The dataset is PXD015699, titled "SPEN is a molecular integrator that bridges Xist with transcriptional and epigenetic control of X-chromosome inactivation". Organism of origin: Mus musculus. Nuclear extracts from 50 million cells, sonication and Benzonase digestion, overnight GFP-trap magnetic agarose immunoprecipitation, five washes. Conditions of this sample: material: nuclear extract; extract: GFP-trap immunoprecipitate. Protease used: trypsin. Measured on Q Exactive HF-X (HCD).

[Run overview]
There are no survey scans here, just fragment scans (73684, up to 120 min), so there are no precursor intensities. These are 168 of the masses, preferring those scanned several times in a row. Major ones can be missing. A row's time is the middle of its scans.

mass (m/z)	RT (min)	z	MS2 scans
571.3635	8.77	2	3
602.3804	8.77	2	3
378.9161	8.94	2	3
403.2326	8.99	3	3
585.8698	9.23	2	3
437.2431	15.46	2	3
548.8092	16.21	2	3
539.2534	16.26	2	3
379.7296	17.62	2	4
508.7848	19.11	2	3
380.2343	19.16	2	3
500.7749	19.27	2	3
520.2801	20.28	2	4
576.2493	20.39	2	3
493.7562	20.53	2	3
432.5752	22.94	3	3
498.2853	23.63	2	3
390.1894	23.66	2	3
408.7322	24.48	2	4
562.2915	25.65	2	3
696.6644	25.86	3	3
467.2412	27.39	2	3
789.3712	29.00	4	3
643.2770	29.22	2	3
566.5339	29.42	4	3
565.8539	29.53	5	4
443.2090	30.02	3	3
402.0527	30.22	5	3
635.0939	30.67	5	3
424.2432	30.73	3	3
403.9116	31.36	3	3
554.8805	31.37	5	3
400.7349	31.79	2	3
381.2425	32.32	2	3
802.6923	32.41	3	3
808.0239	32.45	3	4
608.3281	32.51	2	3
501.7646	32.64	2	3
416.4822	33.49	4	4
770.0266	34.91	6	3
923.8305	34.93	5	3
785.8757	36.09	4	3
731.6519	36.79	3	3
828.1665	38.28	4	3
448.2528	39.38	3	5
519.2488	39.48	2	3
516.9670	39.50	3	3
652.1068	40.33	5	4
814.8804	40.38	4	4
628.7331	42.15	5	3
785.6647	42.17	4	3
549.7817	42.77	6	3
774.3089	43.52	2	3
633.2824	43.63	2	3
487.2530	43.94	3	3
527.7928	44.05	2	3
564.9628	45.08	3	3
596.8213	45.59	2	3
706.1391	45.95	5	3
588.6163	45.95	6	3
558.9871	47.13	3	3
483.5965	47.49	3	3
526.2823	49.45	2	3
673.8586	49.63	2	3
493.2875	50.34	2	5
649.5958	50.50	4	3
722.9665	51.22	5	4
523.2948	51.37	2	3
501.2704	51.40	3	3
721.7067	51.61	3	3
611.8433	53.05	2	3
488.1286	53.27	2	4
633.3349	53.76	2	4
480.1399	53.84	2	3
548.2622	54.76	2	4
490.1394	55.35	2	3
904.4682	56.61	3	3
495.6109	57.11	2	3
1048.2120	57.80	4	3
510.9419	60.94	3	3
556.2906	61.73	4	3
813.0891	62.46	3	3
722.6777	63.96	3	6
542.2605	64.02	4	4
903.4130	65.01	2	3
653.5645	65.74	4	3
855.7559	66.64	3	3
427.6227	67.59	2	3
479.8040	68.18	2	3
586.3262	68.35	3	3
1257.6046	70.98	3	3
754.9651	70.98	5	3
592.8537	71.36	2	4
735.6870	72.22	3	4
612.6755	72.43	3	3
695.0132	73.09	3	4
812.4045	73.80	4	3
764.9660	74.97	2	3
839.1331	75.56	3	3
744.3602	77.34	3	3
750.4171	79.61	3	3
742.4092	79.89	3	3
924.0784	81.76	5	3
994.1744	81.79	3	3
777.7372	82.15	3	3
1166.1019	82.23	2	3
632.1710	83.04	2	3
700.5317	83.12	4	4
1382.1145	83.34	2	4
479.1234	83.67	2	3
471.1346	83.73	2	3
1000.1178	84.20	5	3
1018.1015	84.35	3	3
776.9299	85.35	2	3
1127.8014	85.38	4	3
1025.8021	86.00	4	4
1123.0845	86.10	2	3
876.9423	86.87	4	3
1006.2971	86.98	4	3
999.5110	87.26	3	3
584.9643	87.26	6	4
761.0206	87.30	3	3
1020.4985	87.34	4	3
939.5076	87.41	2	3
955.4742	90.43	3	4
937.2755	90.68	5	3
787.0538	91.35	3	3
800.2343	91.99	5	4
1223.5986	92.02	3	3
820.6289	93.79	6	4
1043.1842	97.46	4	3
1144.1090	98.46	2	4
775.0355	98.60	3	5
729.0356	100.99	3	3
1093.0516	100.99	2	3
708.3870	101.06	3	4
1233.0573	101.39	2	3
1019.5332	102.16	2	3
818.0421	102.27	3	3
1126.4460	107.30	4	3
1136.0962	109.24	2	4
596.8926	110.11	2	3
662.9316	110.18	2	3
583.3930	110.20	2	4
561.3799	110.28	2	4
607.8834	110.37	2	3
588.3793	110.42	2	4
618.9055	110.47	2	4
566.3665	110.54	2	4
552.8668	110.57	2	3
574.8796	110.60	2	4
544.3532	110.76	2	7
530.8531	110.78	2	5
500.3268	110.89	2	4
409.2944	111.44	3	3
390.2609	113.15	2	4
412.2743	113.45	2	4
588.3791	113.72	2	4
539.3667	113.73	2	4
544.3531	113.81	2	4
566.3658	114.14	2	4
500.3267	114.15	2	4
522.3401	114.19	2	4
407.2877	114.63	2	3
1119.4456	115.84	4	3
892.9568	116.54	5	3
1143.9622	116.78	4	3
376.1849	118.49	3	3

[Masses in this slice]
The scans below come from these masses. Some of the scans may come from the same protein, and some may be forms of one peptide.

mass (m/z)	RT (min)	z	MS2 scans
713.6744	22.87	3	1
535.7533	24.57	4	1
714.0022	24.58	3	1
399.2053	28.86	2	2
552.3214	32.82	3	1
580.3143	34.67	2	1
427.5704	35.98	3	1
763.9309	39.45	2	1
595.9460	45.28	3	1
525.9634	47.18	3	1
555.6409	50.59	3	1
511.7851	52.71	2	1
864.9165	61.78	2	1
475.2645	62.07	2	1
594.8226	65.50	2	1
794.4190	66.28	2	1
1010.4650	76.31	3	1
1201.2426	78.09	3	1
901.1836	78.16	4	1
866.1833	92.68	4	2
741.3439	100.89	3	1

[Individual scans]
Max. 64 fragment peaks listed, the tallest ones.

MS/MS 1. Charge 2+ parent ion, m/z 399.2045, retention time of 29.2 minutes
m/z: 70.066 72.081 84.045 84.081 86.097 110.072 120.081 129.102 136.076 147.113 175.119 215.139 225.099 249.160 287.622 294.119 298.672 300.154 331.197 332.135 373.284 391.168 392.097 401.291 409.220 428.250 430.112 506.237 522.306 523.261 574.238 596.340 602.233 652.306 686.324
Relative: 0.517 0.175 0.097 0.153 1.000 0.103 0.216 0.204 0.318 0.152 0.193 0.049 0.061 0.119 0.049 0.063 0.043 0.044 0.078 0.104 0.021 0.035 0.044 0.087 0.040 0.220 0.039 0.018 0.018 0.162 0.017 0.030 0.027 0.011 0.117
Identified fragments: none
Sequences that fit: unknown

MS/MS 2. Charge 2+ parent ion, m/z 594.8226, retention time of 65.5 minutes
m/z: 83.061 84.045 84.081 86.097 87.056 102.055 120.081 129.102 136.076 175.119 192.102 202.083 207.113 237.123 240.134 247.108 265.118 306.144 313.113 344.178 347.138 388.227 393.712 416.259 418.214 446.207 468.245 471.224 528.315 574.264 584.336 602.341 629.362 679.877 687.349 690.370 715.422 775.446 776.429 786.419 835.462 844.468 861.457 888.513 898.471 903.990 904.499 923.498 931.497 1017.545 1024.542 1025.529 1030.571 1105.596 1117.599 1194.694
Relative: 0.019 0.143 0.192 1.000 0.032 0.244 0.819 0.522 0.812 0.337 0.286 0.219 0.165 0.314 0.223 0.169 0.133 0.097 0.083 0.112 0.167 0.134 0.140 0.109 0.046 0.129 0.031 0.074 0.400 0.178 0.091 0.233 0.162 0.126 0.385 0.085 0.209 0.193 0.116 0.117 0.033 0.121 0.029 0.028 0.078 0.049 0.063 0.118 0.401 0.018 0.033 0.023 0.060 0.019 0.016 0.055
Identified fragments: 175.119 y1 +R, 416.259 y3 +QL, 602.341 y4 +W, 715.422 y5 +L, 844.468 y6 +E, 931.497 y7 +S, 1030.571 y8 +V, 1117.599 y9 +S, 240.134 b3-H2O, 84.045 imm. E-H2O, 86.097 imm. L/I, 102.055 imm. E
Sequences that fit:
1) ASVSELWQLR (prob. 0.99)
Protein: TEX13 family member D (Tex13d, A0A0G2JGA3)

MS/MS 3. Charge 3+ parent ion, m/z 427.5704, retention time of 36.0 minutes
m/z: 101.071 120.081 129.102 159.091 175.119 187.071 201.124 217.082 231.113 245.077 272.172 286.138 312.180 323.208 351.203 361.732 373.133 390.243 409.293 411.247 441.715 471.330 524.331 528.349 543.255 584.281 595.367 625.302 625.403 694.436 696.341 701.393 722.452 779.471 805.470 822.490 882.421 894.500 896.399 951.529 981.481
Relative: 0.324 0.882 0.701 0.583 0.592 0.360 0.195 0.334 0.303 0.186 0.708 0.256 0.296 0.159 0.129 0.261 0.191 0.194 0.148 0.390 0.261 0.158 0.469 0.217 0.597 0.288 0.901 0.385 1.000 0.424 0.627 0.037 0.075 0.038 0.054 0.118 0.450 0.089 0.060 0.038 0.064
Identified fragments: 175.119 y1 +R, 312.180 y2 +H, 411.247 y3 +V, 524.331 y4 +L, 595.367 y5 +A, 694.436 y6 +V, 822.490 y7 +Q, 951.529 y8 +E, 805.470 y7-NH3, 373.133 int(DEQ), 101.071 imm. Q
Sequences that fit:
1) LTDEQVALVHR (prob. 0.99)
Protein: Ribosome biogenesis protein BOP1 (Bop1, P97452)

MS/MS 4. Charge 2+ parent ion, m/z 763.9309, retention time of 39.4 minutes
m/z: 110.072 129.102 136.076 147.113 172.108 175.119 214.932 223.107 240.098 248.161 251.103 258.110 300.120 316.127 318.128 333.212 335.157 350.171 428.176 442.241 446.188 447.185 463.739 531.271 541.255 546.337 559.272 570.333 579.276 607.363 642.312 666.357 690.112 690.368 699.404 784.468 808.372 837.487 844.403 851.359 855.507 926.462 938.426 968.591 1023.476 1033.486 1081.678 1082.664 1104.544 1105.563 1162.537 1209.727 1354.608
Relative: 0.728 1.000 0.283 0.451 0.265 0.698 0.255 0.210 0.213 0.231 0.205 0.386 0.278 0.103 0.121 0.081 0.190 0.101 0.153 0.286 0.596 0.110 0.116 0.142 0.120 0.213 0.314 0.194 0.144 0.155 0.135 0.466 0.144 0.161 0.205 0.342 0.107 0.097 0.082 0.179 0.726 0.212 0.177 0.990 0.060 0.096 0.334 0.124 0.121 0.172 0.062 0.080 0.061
Identified fragments: 147.113 y1 +K, 248.161 y2 +T, 442.241 y4 +GH, 570.333 y5 +K, 784.468 y7 +TL, 855.507 y8 +A, 968.591 y9 +L, 1081.678 y10 +I, 1209.727 y11 +Q, 318.128 b3 +STE, 446.188 b4 +Q, 559.272 b5 +I, 129.102 y1-H2O, 837.487 y8-H2O, 300.120 b3-H2O, 428.176 b4-H2O, 541.255 b5-H2O, 240.098 int(EQ-H2O), 258.110 int(EQ), 110.072 imm. H
Sequences that fit:
1) STEQILATLKGHTK (prob. 0.99)
Protein: Pre-mRNA-processing factor 19 (Prpf19, Q99KP6)

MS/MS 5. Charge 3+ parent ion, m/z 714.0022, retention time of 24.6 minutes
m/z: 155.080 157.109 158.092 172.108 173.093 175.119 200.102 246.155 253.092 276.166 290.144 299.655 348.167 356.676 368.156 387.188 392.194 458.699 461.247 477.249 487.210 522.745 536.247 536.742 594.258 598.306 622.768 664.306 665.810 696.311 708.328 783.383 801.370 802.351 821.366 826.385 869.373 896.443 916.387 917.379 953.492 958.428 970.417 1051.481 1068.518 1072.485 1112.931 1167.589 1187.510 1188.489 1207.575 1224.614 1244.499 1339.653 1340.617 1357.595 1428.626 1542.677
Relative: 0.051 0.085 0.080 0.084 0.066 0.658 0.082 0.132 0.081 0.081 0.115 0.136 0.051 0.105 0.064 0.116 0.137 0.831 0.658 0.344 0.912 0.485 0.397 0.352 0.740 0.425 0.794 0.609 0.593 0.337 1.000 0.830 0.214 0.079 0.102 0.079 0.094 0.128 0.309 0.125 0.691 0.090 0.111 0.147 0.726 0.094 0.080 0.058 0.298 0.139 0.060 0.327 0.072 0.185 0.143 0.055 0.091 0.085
Identified fragments: 175.119 y1 +R, 276.166 y2 +T, 461.247 y4 +GQ, 598.306 y5 +H, 299.655 y5++, 356.676 y6++ +N, 783.383 y7 +A, 392.194 y7++, 953.492 y9 +GL, 477.249 y9++, 1068.518 y10 +D, 1167.589 y11 +V, 1224.614 y12 +G, 1339.653 y13 +N(+0.98), 536.247 b4, 664.306 b5 +Q, 801.370 b6 +H, 916.387 b7 +N(+0.98), 458.699 b7++, 487.210 b8++ +G, 1072.485 b9 +V, 536.742 b9++, 1187.510 b10 +D, 594.258 b10++, 622.768 b11++ +G, 1357.595 b12 +L, 1542.677 b14 +AN, 157.109 y1-H2O, 158.092 y1-NH3, 348.167 y6-NH3++, 1051.481 y10-NH3, 1207.575 y12-NH3, 708.328 p-NH3+++, 253.092 int(HN(+0.98))
Sequences that fit:
1) RSYEQHN(+0.98)GVDGLANHGQTR (prob. 0.99)
Protein: Metastasis associated 1 (Mta1, E9PX23)

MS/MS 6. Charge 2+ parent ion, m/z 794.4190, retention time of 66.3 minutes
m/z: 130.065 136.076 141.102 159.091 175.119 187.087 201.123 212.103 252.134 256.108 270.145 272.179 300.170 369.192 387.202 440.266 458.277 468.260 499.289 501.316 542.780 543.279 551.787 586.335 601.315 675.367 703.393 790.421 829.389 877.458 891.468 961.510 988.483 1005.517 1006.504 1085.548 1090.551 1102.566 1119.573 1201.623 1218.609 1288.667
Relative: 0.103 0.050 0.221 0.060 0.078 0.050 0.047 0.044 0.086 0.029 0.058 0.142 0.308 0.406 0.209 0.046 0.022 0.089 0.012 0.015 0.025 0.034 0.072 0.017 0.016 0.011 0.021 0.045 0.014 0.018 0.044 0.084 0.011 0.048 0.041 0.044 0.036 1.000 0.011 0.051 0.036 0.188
Identified fragments: 175.119 y1 +R, 501.316 y4 +QVV, 703.393 y6 +CV, 790.421 y7 +S, 891.468 y8 +T, 1005.517 y9 +N, 1102.566 y10 +P, 551.787 y10++, 1201.623 y11 +V, 601.315 y11++, 1288.667 y12 +S, 300.170 b2 +IW, 387.202 b3 +S, 988.483 y9-NH3, 1085.548 y10-NH3, 542.780 y10-H2O++, 543.279 y10-NH3++, 369.192 b3-H2O, 468.260 b4-H2O, 272.179 a2, 212.103 int(PN), 159.091 imm. W
Sequences that fit:
1) IWSVPNTSCVQVVR (prob. 0.99)
Protein: Pre-mRNA-processing factor 19 (Prpf19, Q99KP6)

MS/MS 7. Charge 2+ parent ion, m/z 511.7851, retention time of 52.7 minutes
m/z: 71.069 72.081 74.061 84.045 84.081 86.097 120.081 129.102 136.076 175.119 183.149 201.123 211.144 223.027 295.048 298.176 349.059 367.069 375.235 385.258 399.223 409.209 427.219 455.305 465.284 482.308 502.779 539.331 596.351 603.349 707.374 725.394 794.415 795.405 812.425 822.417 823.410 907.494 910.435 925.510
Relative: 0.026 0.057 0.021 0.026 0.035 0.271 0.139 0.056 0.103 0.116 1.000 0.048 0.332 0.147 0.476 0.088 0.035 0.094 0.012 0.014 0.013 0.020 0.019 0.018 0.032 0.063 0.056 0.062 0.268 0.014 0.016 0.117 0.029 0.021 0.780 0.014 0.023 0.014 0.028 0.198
Identified fragments: 596.351 y5, 725.394 y6 +E, 201.123 b2 +SL, 298.176 b3 +P, 427.219 b4 +E, 129.102 y1-H2O, 409.209 b4-H2O, 399.223 a4, 502.779 p-H2O++, 84.045 imm. E-H2O, 84.081 imm. K-NH3, 86.097 imm. L/I
Sequences that fit:
1) SLPELAQHK (prob. 0.90)
Protein: BLOC-1-related complex subunit 8 (Borcs8, Q9D6Y4)

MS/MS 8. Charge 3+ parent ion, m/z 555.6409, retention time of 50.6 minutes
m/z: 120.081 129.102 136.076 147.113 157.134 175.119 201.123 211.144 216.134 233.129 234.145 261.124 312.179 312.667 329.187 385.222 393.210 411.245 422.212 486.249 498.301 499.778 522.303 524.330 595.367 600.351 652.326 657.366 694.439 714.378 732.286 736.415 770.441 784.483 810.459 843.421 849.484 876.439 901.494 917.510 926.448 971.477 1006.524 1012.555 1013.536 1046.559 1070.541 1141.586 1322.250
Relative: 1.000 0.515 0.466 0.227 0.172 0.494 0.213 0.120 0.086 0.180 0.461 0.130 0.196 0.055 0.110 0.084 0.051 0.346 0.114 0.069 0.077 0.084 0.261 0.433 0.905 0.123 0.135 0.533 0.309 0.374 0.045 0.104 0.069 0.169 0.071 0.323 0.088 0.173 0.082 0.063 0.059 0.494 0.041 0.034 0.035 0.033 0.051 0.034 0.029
Relative to scan 3, the neutral mass is about 384.21 Da heavier. Shared peaks include that scan's y1, y2, y3, y4, y5 and y6.
Identified fragments: 175.119 y1 +R, 312.179 y2 +H, 411.245 y3 +V, 524.330 y4 +L, 595.367 y5 +A, 694.439 y6 +V, 385.222 b3 +DLR, 498.301 b4 +L, 714.378 b6 +TD, 843.421 b7 +E, 422.212 b7++, 971.477 b8 +Q, 486.249 b8++, 1070.541 b9 +V, 1141.586 b10 +A, 201.123 a2
Sequences that fit:
1) DLRLTDEQVALVHR (prob. 0.99)
Protein: Ribosome biogenesis protein BOP1 (Bop1, P97452)

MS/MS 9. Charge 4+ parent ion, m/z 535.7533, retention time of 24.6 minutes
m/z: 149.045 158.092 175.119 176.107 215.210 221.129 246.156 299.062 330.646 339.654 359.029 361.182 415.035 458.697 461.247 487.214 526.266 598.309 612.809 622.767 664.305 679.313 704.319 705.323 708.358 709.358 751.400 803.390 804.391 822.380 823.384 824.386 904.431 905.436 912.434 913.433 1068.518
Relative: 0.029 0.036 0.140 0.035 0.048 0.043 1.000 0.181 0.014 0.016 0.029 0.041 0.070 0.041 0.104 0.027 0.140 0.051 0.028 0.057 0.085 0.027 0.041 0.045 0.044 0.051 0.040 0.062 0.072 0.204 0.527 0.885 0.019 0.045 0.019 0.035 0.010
The same neutral mass as scan 5, in a different charge state and at about the same time. Recurring here: scan 5's b5, b7++, b8++, b11++, y1, y4, y5 and y10.
Identified fragments: 175.119 y1 +R, 461.247 y4 +GQT, 598.309 y5 +H, 1068.518 y10, 612.809 y12++ +GV, 664.305 b5, 458.697 b7++ +HN(+0.98), 487.214 b8++ +G, 622.767 b11++ +VDG, 679.313 b12++ +L, 158.092 y1-NH3
Sequences that fit:
1) RSYEQHN(+0.98)GVDGLANHGQTR (prob. 0.85)
Protein: Metastasis associated 1 (Mta1, E9PX23)

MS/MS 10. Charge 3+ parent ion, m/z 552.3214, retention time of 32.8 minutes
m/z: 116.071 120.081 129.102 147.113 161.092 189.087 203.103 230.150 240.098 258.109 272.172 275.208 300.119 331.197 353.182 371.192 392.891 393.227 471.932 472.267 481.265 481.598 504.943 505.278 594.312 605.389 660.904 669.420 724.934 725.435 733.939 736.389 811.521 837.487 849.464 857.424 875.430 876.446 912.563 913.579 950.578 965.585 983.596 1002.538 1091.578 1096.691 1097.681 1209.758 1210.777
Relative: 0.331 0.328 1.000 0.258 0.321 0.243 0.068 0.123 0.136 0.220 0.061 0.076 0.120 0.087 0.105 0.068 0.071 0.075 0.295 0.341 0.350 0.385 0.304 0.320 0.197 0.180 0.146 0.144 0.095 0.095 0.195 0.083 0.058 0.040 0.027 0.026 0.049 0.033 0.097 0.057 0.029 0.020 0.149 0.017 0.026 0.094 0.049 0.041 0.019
Relative to scan 4, this peptide measures about 128.10 Da heavier. The peaks in common include that scan's y1. Shifted by that mass: that scan's y7 to 912.563 (y8 here), y8 to 983.596 (y9 here), y9 to 1096.691 (y10 here), y10 to 1209.758 (y11 here).
Identified fragments: 147.113 y1 +K, 275.208 y2 +K, 811.521 y7, 912.563 y8 +T, 983.596 y9 +A, 1096.691 y10 +L, 1209.758 y11 +I, 605.389 y11++, 669.420 y12++ +Q, 733.939 y13++ +E, 189.087 b2 +ST, 129.102 y1-H2O, 965.585 y9-H2O, 660.904 y12-NH3++, 724.934 y13-H2O++, 300.119 b3-H2O, 161.092 a2, 353.182 int(EQI-H2O), 371.192 int(EQI), 725.435 y13-H2O++ 13C
Sequences that fit:
1) STEQILATLKGHTKK (prob. 0.99)
Protein: Pre-mRNA-processing factor 19 (Prpf19, Q99KP6)

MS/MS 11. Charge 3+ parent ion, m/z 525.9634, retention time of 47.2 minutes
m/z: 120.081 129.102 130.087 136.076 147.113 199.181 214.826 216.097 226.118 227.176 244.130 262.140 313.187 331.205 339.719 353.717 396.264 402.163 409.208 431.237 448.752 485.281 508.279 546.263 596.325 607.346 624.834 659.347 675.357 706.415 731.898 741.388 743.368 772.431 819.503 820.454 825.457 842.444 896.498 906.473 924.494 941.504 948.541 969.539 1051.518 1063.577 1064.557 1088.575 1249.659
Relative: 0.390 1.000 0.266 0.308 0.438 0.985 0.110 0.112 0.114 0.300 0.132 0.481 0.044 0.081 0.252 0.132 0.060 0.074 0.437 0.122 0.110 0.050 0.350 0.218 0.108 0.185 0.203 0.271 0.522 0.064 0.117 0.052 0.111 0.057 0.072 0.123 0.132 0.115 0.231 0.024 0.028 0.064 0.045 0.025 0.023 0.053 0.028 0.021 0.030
Identified fragments: 147.113 y1 +K, 262.140 y2 +D, 409.208 y3 +F, 508.279 y4 +V, 607.346 y5 +V, 706.415 y6 +V, 820.454 y7 +N, 948.541 y8 +K, 1063.577 y9 +D, 596.325 y11++ +GA, 624.834 y12++ +G, 675.357 y13++ +T, 731.898 y14++ +L, 227.176 b2 +IL, 969.539 b10, 129.102 y1-H2O, 130.087 y1-NH3, 244.130 y2-H2O, 199.181 a2, 216.097 int(TGG), 313.187 int(NVV), 120.081 imm. F
Sequences that fit:
1) ILTGGADKNVVVFDK (prob. 0.99)
Protein: Pre-mRNA-processing factor 19 (Prpf19, Q99KP6)

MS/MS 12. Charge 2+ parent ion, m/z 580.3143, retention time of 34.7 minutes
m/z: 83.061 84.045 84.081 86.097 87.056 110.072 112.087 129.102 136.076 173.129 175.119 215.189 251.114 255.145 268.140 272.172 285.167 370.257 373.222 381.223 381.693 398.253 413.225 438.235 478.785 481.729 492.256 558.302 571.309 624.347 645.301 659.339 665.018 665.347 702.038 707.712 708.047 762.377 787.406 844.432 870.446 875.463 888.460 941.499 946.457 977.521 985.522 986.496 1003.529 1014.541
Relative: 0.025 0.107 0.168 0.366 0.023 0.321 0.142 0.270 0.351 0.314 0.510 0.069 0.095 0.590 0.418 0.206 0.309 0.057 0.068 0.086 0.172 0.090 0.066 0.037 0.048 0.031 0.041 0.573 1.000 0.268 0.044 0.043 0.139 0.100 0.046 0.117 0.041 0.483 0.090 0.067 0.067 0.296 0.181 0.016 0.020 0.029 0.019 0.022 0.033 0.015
Identified fragments: 175.119 y1 +R, 272.172 y2 +P, 373.222 y3 +T, 558.302 y5 +GQ, 1003.529 y10, 659.339 b7, 787.406 b8 +Q, 888.460 b9 +T, 985.522 b10 +P, 255.145 y2-NH3, 986.496 y10-NH3, 870.446 b9-H2O, 571.309 p-H2O++, 84.045 imm. Q-NH3, 86.097 imm. L/I, 112.087 imm. R-NH3
Sequences that fit:
1) RLSSTGGQTPR (prob. 0.99)
Protein: Protein IWS1 homolog (Iws1, Q8C1D8)

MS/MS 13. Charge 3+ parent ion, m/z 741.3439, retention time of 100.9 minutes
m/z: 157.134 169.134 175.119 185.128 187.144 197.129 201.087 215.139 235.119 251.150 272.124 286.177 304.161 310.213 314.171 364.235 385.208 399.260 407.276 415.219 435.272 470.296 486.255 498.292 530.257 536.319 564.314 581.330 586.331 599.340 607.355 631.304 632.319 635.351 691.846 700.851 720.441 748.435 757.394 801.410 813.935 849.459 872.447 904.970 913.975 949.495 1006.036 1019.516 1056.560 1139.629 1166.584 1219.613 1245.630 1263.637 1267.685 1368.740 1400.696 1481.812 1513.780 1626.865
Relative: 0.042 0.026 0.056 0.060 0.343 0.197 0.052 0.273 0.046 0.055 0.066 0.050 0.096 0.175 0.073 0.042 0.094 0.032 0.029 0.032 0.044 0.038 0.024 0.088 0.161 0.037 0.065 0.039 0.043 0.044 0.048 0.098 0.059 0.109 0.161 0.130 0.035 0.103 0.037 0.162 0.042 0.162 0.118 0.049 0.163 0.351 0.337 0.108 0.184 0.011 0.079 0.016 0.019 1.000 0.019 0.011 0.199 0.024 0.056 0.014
Identified fragments: none
Sequences that fit: no peptide assigned

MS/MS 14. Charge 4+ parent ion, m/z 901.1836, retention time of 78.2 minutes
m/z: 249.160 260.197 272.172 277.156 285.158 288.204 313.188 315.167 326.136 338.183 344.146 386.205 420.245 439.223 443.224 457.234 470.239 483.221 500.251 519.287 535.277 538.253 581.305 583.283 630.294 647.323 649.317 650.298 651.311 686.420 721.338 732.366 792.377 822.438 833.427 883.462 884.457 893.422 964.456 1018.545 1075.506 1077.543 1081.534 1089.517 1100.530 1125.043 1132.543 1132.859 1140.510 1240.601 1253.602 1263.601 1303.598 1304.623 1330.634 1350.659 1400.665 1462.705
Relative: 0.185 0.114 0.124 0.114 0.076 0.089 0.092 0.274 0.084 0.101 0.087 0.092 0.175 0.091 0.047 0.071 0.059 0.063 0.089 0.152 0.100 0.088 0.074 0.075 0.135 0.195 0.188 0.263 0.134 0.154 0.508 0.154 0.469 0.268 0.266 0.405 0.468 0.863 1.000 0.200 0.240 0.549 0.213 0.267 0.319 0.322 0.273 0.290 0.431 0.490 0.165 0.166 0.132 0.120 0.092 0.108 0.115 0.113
Identified fragments: 420.245 y4, 535.277 y5 +D, 650.298 y6 +D, 721.338 y7 +A, 792.377 y8 +A, 893.422 y9 +T, 964.456 y10 +A, 1077.543 y11 +L, 1240.601 y12 +Y, 315.167 b3 +TNV, 386.205 b4 +A, 500.251 b5 +N, 647.323 b6 +F, 483.221 b5-NH3, 630.294 b6-NH3, 1462.705 b15-H2O, 249.160 int(YL-CO), 277.156 int(YL), 285.158 int(NVA)
Sequences that fit:
1) TNVANFPGHSGPITSIAFSENGYYLATAADDSSVK (prob. 0.90)
Protein: Pre-mRNA-processing factor 19 (Prpf19, Q99KP6)

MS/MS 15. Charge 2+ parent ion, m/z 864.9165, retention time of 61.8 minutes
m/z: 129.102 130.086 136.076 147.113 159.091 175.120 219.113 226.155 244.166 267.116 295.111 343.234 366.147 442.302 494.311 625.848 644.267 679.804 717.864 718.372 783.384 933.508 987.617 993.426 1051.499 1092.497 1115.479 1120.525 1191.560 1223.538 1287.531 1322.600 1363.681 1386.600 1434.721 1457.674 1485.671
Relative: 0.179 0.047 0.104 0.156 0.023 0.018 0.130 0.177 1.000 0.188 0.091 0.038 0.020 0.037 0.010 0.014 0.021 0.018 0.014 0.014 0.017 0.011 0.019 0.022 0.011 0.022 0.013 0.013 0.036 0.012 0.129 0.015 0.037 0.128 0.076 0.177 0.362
Identified fragments: none
Sequences that fit: unidentified

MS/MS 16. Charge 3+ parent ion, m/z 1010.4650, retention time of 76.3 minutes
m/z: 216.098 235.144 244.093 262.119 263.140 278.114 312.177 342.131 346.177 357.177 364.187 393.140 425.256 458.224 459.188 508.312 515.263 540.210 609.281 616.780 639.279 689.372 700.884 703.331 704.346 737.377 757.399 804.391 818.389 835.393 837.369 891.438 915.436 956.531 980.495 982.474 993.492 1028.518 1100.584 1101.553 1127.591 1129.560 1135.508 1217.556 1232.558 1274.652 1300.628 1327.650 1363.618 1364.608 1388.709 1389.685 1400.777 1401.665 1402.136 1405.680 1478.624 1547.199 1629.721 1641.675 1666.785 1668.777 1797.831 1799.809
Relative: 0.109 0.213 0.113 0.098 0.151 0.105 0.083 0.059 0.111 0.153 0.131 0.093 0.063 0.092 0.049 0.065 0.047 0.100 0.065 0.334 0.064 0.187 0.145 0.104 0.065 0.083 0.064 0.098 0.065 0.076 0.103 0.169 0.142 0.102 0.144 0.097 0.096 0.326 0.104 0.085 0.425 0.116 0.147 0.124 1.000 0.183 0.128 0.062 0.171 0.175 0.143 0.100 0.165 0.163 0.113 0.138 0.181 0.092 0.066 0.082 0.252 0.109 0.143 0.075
Identified fragments: 312.177 y2 +HR, 425.256 y3 +L, 689.372 y5 +TY, 804.391 y6 +D, 891.438 y7 +S, 1135.508 y9 +ED, 1232.558 y10 +P, 616.780 y10++, 1363.618 y11 +M, 1478.624 y12 +D, 1641.675 y13 +Y, 915.436 b8, 458.224 b8++, 1028.518 b9 +I, 1127.591 b10 +V, 1274.652 b11 +F, 1388.709 b12 +N, 1666.785 b14 +YD, 1797.831 b15 +M, 262.119 int(FN), 278.114 int(NY), 342.131 int(PED), 393.140 int(NYD), 515.263 int(TYLH), 540.210 int(FNYD)
Sequences that fit:
1) GMDIERVNIVFNYDMPEDSDTYLHR (prob. 0.99)
Protein: ATP-dependent RNA helicase DDX39A (Ddx39a, Q8VDW0)

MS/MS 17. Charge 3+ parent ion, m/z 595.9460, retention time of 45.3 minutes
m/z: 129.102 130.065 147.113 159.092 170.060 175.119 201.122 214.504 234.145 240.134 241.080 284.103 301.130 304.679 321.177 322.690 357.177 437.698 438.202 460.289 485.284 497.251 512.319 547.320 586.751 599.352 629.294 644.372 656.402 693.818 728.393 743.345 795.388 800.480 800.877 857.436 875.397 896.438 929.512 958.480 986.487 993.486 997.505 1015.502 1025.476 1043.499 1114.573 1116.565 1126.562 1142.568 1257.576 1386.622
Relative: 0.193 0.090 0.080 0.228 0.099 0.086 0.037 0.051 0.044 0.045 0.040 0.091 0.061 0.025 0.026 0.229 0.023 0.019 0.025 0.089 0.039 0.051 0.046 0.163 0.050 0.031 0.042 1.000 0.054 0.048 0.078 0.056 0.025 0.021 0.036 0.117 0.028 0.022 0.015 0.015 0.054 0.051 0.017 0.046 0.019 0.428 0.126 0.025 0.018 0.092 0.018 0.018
Identified fragments: 147.113 y1 +K, 234.145 y2 +S, 321.177 y3 +S, 997.505 y9, 1126.562 y10 +E, 1257.576 y11 +M, 629.294 y11++, 1386.622 y12 +E, 693.818 y12++, 743.345 y13++ +V, 301.130 b2 +WN, 129.102 y1-H2O, 284.103 b2-NH3, 159.092 imm. W
Sequences that fit:
1) WNVEMESSRFQASSK (prob. 0.99)
Protein: Protein IWS1 homolog (Iws1, Q8C1D8)
Probable second peptide in the scan: IRLESEEEGVPSTAIR/3 at m/z 595.98, with 175.119 y1, 460.289 y4, 512.319 b4, 547.320 y5, 599.352 b5, 644.372 y6, 728.393 b6, 857.436 b7, 1043.499 b9, 1142.568 b10

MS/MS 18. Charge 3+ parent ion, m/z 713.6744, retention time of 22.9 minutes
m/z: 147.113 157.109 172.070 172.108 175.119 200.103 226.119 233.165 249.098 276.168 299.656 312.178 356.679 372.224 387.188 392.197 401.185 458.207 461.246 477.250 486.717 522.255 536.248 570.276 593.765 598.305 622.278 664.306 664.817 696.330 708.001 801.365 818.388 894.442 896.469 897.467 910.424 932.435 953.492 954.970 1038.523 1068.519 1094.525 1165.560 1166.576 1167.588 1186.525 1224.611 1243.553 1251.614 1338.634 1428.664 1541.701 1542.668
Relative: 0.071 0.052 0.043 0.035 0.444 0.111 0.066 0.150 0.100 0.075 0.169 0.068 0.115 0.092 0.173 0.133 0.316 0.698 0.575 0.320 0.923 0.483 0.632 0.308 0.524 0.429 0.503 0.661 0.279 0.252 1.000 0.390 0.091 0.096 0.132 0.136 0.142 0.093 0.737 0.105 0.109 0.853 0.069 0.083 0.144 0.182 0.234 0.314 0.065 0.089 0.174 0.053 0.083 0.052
Relative to scan 9, the neutral mass is about 0.98 Da lighter. The peaks in common include scan 9's b5, y1, y4, y5 and y10. Shifted by that mass, divided by the ion's charge: scan 9's b7++ to 458.207, b8++ to 486.717, b11++ to 622.278.
Identified fragments: 175.119 y1 +R, 276.168 y2 +T, 461.246 y4 +GQ, 598.305 y5 +H, 299.656 y5++, 356.679 y6++ +N, 392.197 y7++ +A, 896.469 y8 +L, 953.492 y9 +G, 477.250 y9++, 1068.519 y10 +D, 1167.588 y11 +V, 1224.611 y12 +G, 536.248 b4, 664.306 b5 +Q, 801.365 b6 +H, 401.185 b6++, 458.207 b7++ +N, 486.717 b8++ +G, 1186.525 b10 +VD, 593.765 b10++, 1243.553 b11 +G, 622.278 b11++, 1541.701 b14 +LAN, 932.435 b17++ +HGQ, 157.109 y1-H2O, 708.001 p-NH3+++, 172.070 int(NG), 897.467 y8 13C
Sequences that fit:
1) RSYEQHNGVDGLANHGQTR (prob. 0.99)
Protein: Metastasis associated 1 (Mta1, E9PX23)

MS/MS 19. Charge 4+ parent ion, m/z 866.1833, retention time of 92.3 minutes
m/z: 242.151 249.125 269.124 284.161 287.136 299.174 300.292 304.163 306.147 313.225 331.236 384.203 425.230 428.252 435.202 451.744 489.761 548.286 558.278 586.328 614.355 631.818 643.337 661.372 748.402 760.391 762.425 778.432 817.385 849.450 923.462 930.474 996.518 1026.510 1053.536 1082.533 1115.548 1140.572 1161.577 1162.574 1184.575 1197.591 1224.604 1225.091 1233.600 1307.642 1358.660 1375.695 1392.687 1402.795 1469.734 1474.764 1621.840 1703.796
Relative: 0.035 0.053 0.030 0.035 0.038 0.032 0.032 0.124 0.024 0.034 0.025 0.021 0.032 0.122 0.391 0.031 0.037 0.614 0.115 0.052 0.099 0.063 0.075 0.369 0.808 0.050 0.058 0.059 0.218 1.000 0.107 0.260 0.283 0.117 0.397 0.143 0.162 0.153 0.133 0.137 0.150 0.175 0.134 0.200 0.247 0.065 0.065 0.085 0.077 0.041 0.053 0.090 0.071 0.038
Identified fragments: 304.163 y2 +ER, 435.202 y3 +M, 548.286 y4 +L, 661.372 y5 +L, 748.402 y6 +S, 849.450 y7 +T, 425.230 y7++, 996.518 y8 +F, 1053.536 y9 +G, 1140.572 y10 +S, 1197.591 y11 +G, 1703.796 y17, 313.225 b3 +KLA, 428.252 b4 +D, 817.385 b8, 930.474 b9 +L, 1115.548 b11 +QG, 558.278 b11++, 631.818 b12++ +F, 1375.695 b13 +L, 1474.764 b14 +V, 1621.840 b15 +F, 923.462 b17++ +HS, 1082.533 b21++, 1161.577 b23++ +TG, 1233.600 b25++ +SG, 287.136 y2-NH3, 489.761 y8-H2O++, 1358.660 b13-NH3, 1224.604 b25-H2O++, 1225.091 b25-NH3++, 242.151 int(LQ), 249.125 int(FT), 299.174 int(GLQ), 306.147 int(GFT), 384.203 int(VFH)
Sequences that fit:
1) KLADQCTGLQGFLVFHSFGGGTGSGFTSLLMER (prob. 0.99)
Protein: Tubulin alpha-1A chain (Tuba1a, P68369) (or a close relative)

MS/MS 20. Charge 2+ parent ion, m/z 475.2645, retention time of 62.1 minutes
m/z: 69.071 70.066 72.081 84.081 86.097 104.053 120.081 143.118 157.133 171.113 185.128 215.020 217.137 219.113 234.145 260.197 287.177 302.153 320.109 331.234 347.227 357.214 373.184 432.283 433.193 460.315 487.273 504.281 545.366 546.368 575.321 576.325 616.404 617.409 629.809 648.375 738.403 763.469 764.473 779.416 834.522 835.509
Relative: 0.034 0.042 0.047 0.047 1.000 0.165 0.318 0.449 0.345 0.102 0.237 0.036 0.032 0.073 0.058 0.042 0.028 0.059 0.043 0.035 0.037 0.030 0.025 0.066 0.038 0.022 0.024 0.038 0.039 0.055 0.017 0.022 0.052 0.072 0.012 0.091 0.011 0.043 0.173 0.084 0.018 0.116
Identified fragments: 234.145 y2 +SK, 347.227 y3 +I, 460.315 y4 +L, 648.375 y6 +GM, 779.416 y7 +M, 171.113 b2 +GI, 302.153 b3 +M, 287.177 y5-H2O++, 143.118 a2, 320.109 int(MGM), 433.193 int(IMGM), 84.081 imm. K-NH3, 86.097 imm. L/I, 104.053 imm. M
Sequences that fit:
1) GIMGMLISK (prob. 0.99)
Protein: DNA polymerase delta subunit 3 (Pold3, Q9EQ28)
Probable second peptide in the scan: IAFAITAIK/2 at m/z 474.30, with 185.128 b2, 260.197 y2, 331.234 y3, 432.283 y4, 545.366 y5, 616.404 y6, 763.469 y7

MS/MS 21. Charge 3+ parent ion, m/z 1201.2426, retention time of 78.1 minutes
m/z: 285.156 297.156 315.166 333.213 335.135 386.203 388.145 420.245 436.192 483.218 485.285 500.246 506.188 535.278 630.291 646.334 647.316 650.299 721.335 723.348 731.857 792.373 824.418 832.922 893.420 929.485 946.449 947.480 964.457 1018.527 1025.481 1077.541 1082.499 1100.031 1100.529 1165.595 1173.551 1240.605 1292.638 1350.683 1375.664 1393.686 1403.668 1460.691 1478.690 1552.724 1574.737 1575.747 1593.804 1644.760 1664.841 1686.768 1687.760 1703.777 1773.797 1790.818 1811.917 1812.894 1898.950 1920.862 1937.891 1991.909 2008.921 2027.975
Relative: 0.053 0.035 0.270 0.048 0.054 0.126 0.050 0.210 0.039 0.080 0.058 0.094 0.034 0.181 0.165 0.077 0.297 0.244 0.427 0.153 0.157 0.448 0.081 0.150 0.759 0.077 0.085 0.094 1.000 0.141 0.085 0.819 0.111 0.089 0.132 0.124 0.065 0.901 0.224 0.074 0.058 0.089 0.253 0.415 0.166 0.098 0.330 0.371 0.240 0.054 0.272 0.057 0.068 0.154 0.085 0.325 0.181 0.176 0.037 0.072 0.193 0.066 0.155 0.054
The same neutral mass as scan 14, at another charge and at about the same time. Recurring here: scan 14's y5, y6, y7, y8, y9, y10, y11 and y12.
Identified fragments: 333.213 y3 +SVK, 420.245 y4 +S, 535.278 y5 +D, 650.299 y6 +D, 721.335 y7 +A, 792.373 y8 +A, 893.420 y9 +T, 964.457 y10 +A, 1077.541 y11 +L, 1240.605 y12 +Y, 1403.668 y13 +Y, 1460.691 y14 +G, 1574.737 y15 +N, 1703.777 y16 +E, 1790.818 y17 +S, 1937.891 y18 +F, 2008.921 y19 +A, 315.166 b3 +TNV, 386.203 b4 +A, 500.246 b5 +N, 647.316 b6 +F, 1025.481 b10, 1082.499 b11 +G, 1292.638 b13 +PI, 1393.686 b14 +T, 1593.804 b16 +SI, 1664.841 b17 +A, 832.922 b17++, 1811.917 b18 +F, 1898.950 b19 +S, 2027.975 b20 +E, 1100.031 b22++ +NG, 946.449 y10-H2O, 1920.862 y18-NH3, 297.156 b3-H2O, 483.218 b5-NH3, 630.291 b6-NH3, 1375.664 b14-H2O, 731.857 b15-H2O++, 285.156 int(NVA), 335.135 int(NGY), 388.145 int(SENG), 436.192 int(PGHSG), 1100.529 b22++ 13C, 1575.747 y15 13C
Sequences that fit:
1) TNVANFPGHSGPITSIAFSENGYYLATAADDSSVK (prob. 0.99)
Protein: Pre-mRNA-processing factor 19 (Prpf19, Q99KP6)

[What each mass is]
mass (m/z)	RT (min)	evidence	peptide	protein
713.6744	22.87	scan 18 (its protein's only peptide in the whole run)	RSYEQHNGVDGLANHGQTR	Mta1 (rests on one peptide)
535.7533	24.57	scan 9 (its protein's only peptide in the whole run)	RSYEQHN(+0.98)GVDGLANHGQTR	Mta1 (rests on one peptide)
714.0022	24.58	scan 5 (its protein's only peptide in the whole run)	RSYEQHN(+0.98)GVDGLANHGQTR	Mta1 (rests on one peptide)
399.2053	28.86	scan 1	unlabelled	-
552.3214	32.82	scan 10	STEQILATLKGHTKK	Prpf19
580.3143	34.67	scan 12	RLSSTGGQTPR	Iws1
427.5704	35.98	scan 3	LTDEQVALVHR	Bop1
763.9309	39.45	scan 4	STEQILATLKGHTK	Prpf19
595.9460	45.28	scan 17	WNVEMESSRFQASSK	Iws1
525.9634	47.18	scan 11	ILTGGADKNVVVFDK	Prpf19
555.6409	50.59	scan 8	DLRLTDEQVALVHR	Bop1
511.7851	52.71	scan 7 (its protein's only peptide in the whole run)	SLPELAQHK	Borcs8 (rests on one peptide)
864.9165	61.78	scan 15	unlabelled	-
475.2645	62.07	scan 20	GIMGMLISK	Pold3
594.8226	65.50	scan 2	ASVSELWQLR	Tex13d
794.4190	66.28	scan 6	IWSVPNTSCVQVVR	Prpf19
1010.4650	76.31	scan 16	GMDIERVNIVFNYDMPEDSDTYLHR	Ddx39a
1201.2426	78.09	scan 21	TNVANFPGHSGPITSIAFSENGYYLATAADDSSVK	Prpf19
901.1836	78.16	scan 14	TNVANFPGHSGPITSIAFSENGYYLATAADDSSVK	Prpf19
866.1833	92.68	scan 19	KLADQCTGLQGFLVFHSFGGGTGSGFTSLLMER	Tuba1a (or a close relative)
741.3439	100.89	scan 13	unlabelled	-

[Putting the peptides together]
- Scans 3 and 8: 2 peptides of Ribosome biogenesis protein BOP1 (Bop1, P97452). These scans cover residues 179-192 of its 732 residues.
- Scans 4, 6, 10, 11, 14 and 21: 5 peptides of Pre-mRNA-processing factor 19 (Prpf19, Q99KP6). These scans cover residues 237-266, 290-303 and 383-417 of its 504 residues.
- Scans 12 and 17: 2 peptides of Protein IWS1 homolog (Iws1, Q8C1D8). These scans cover residues 664-674 and 715-729 of its 766 residues.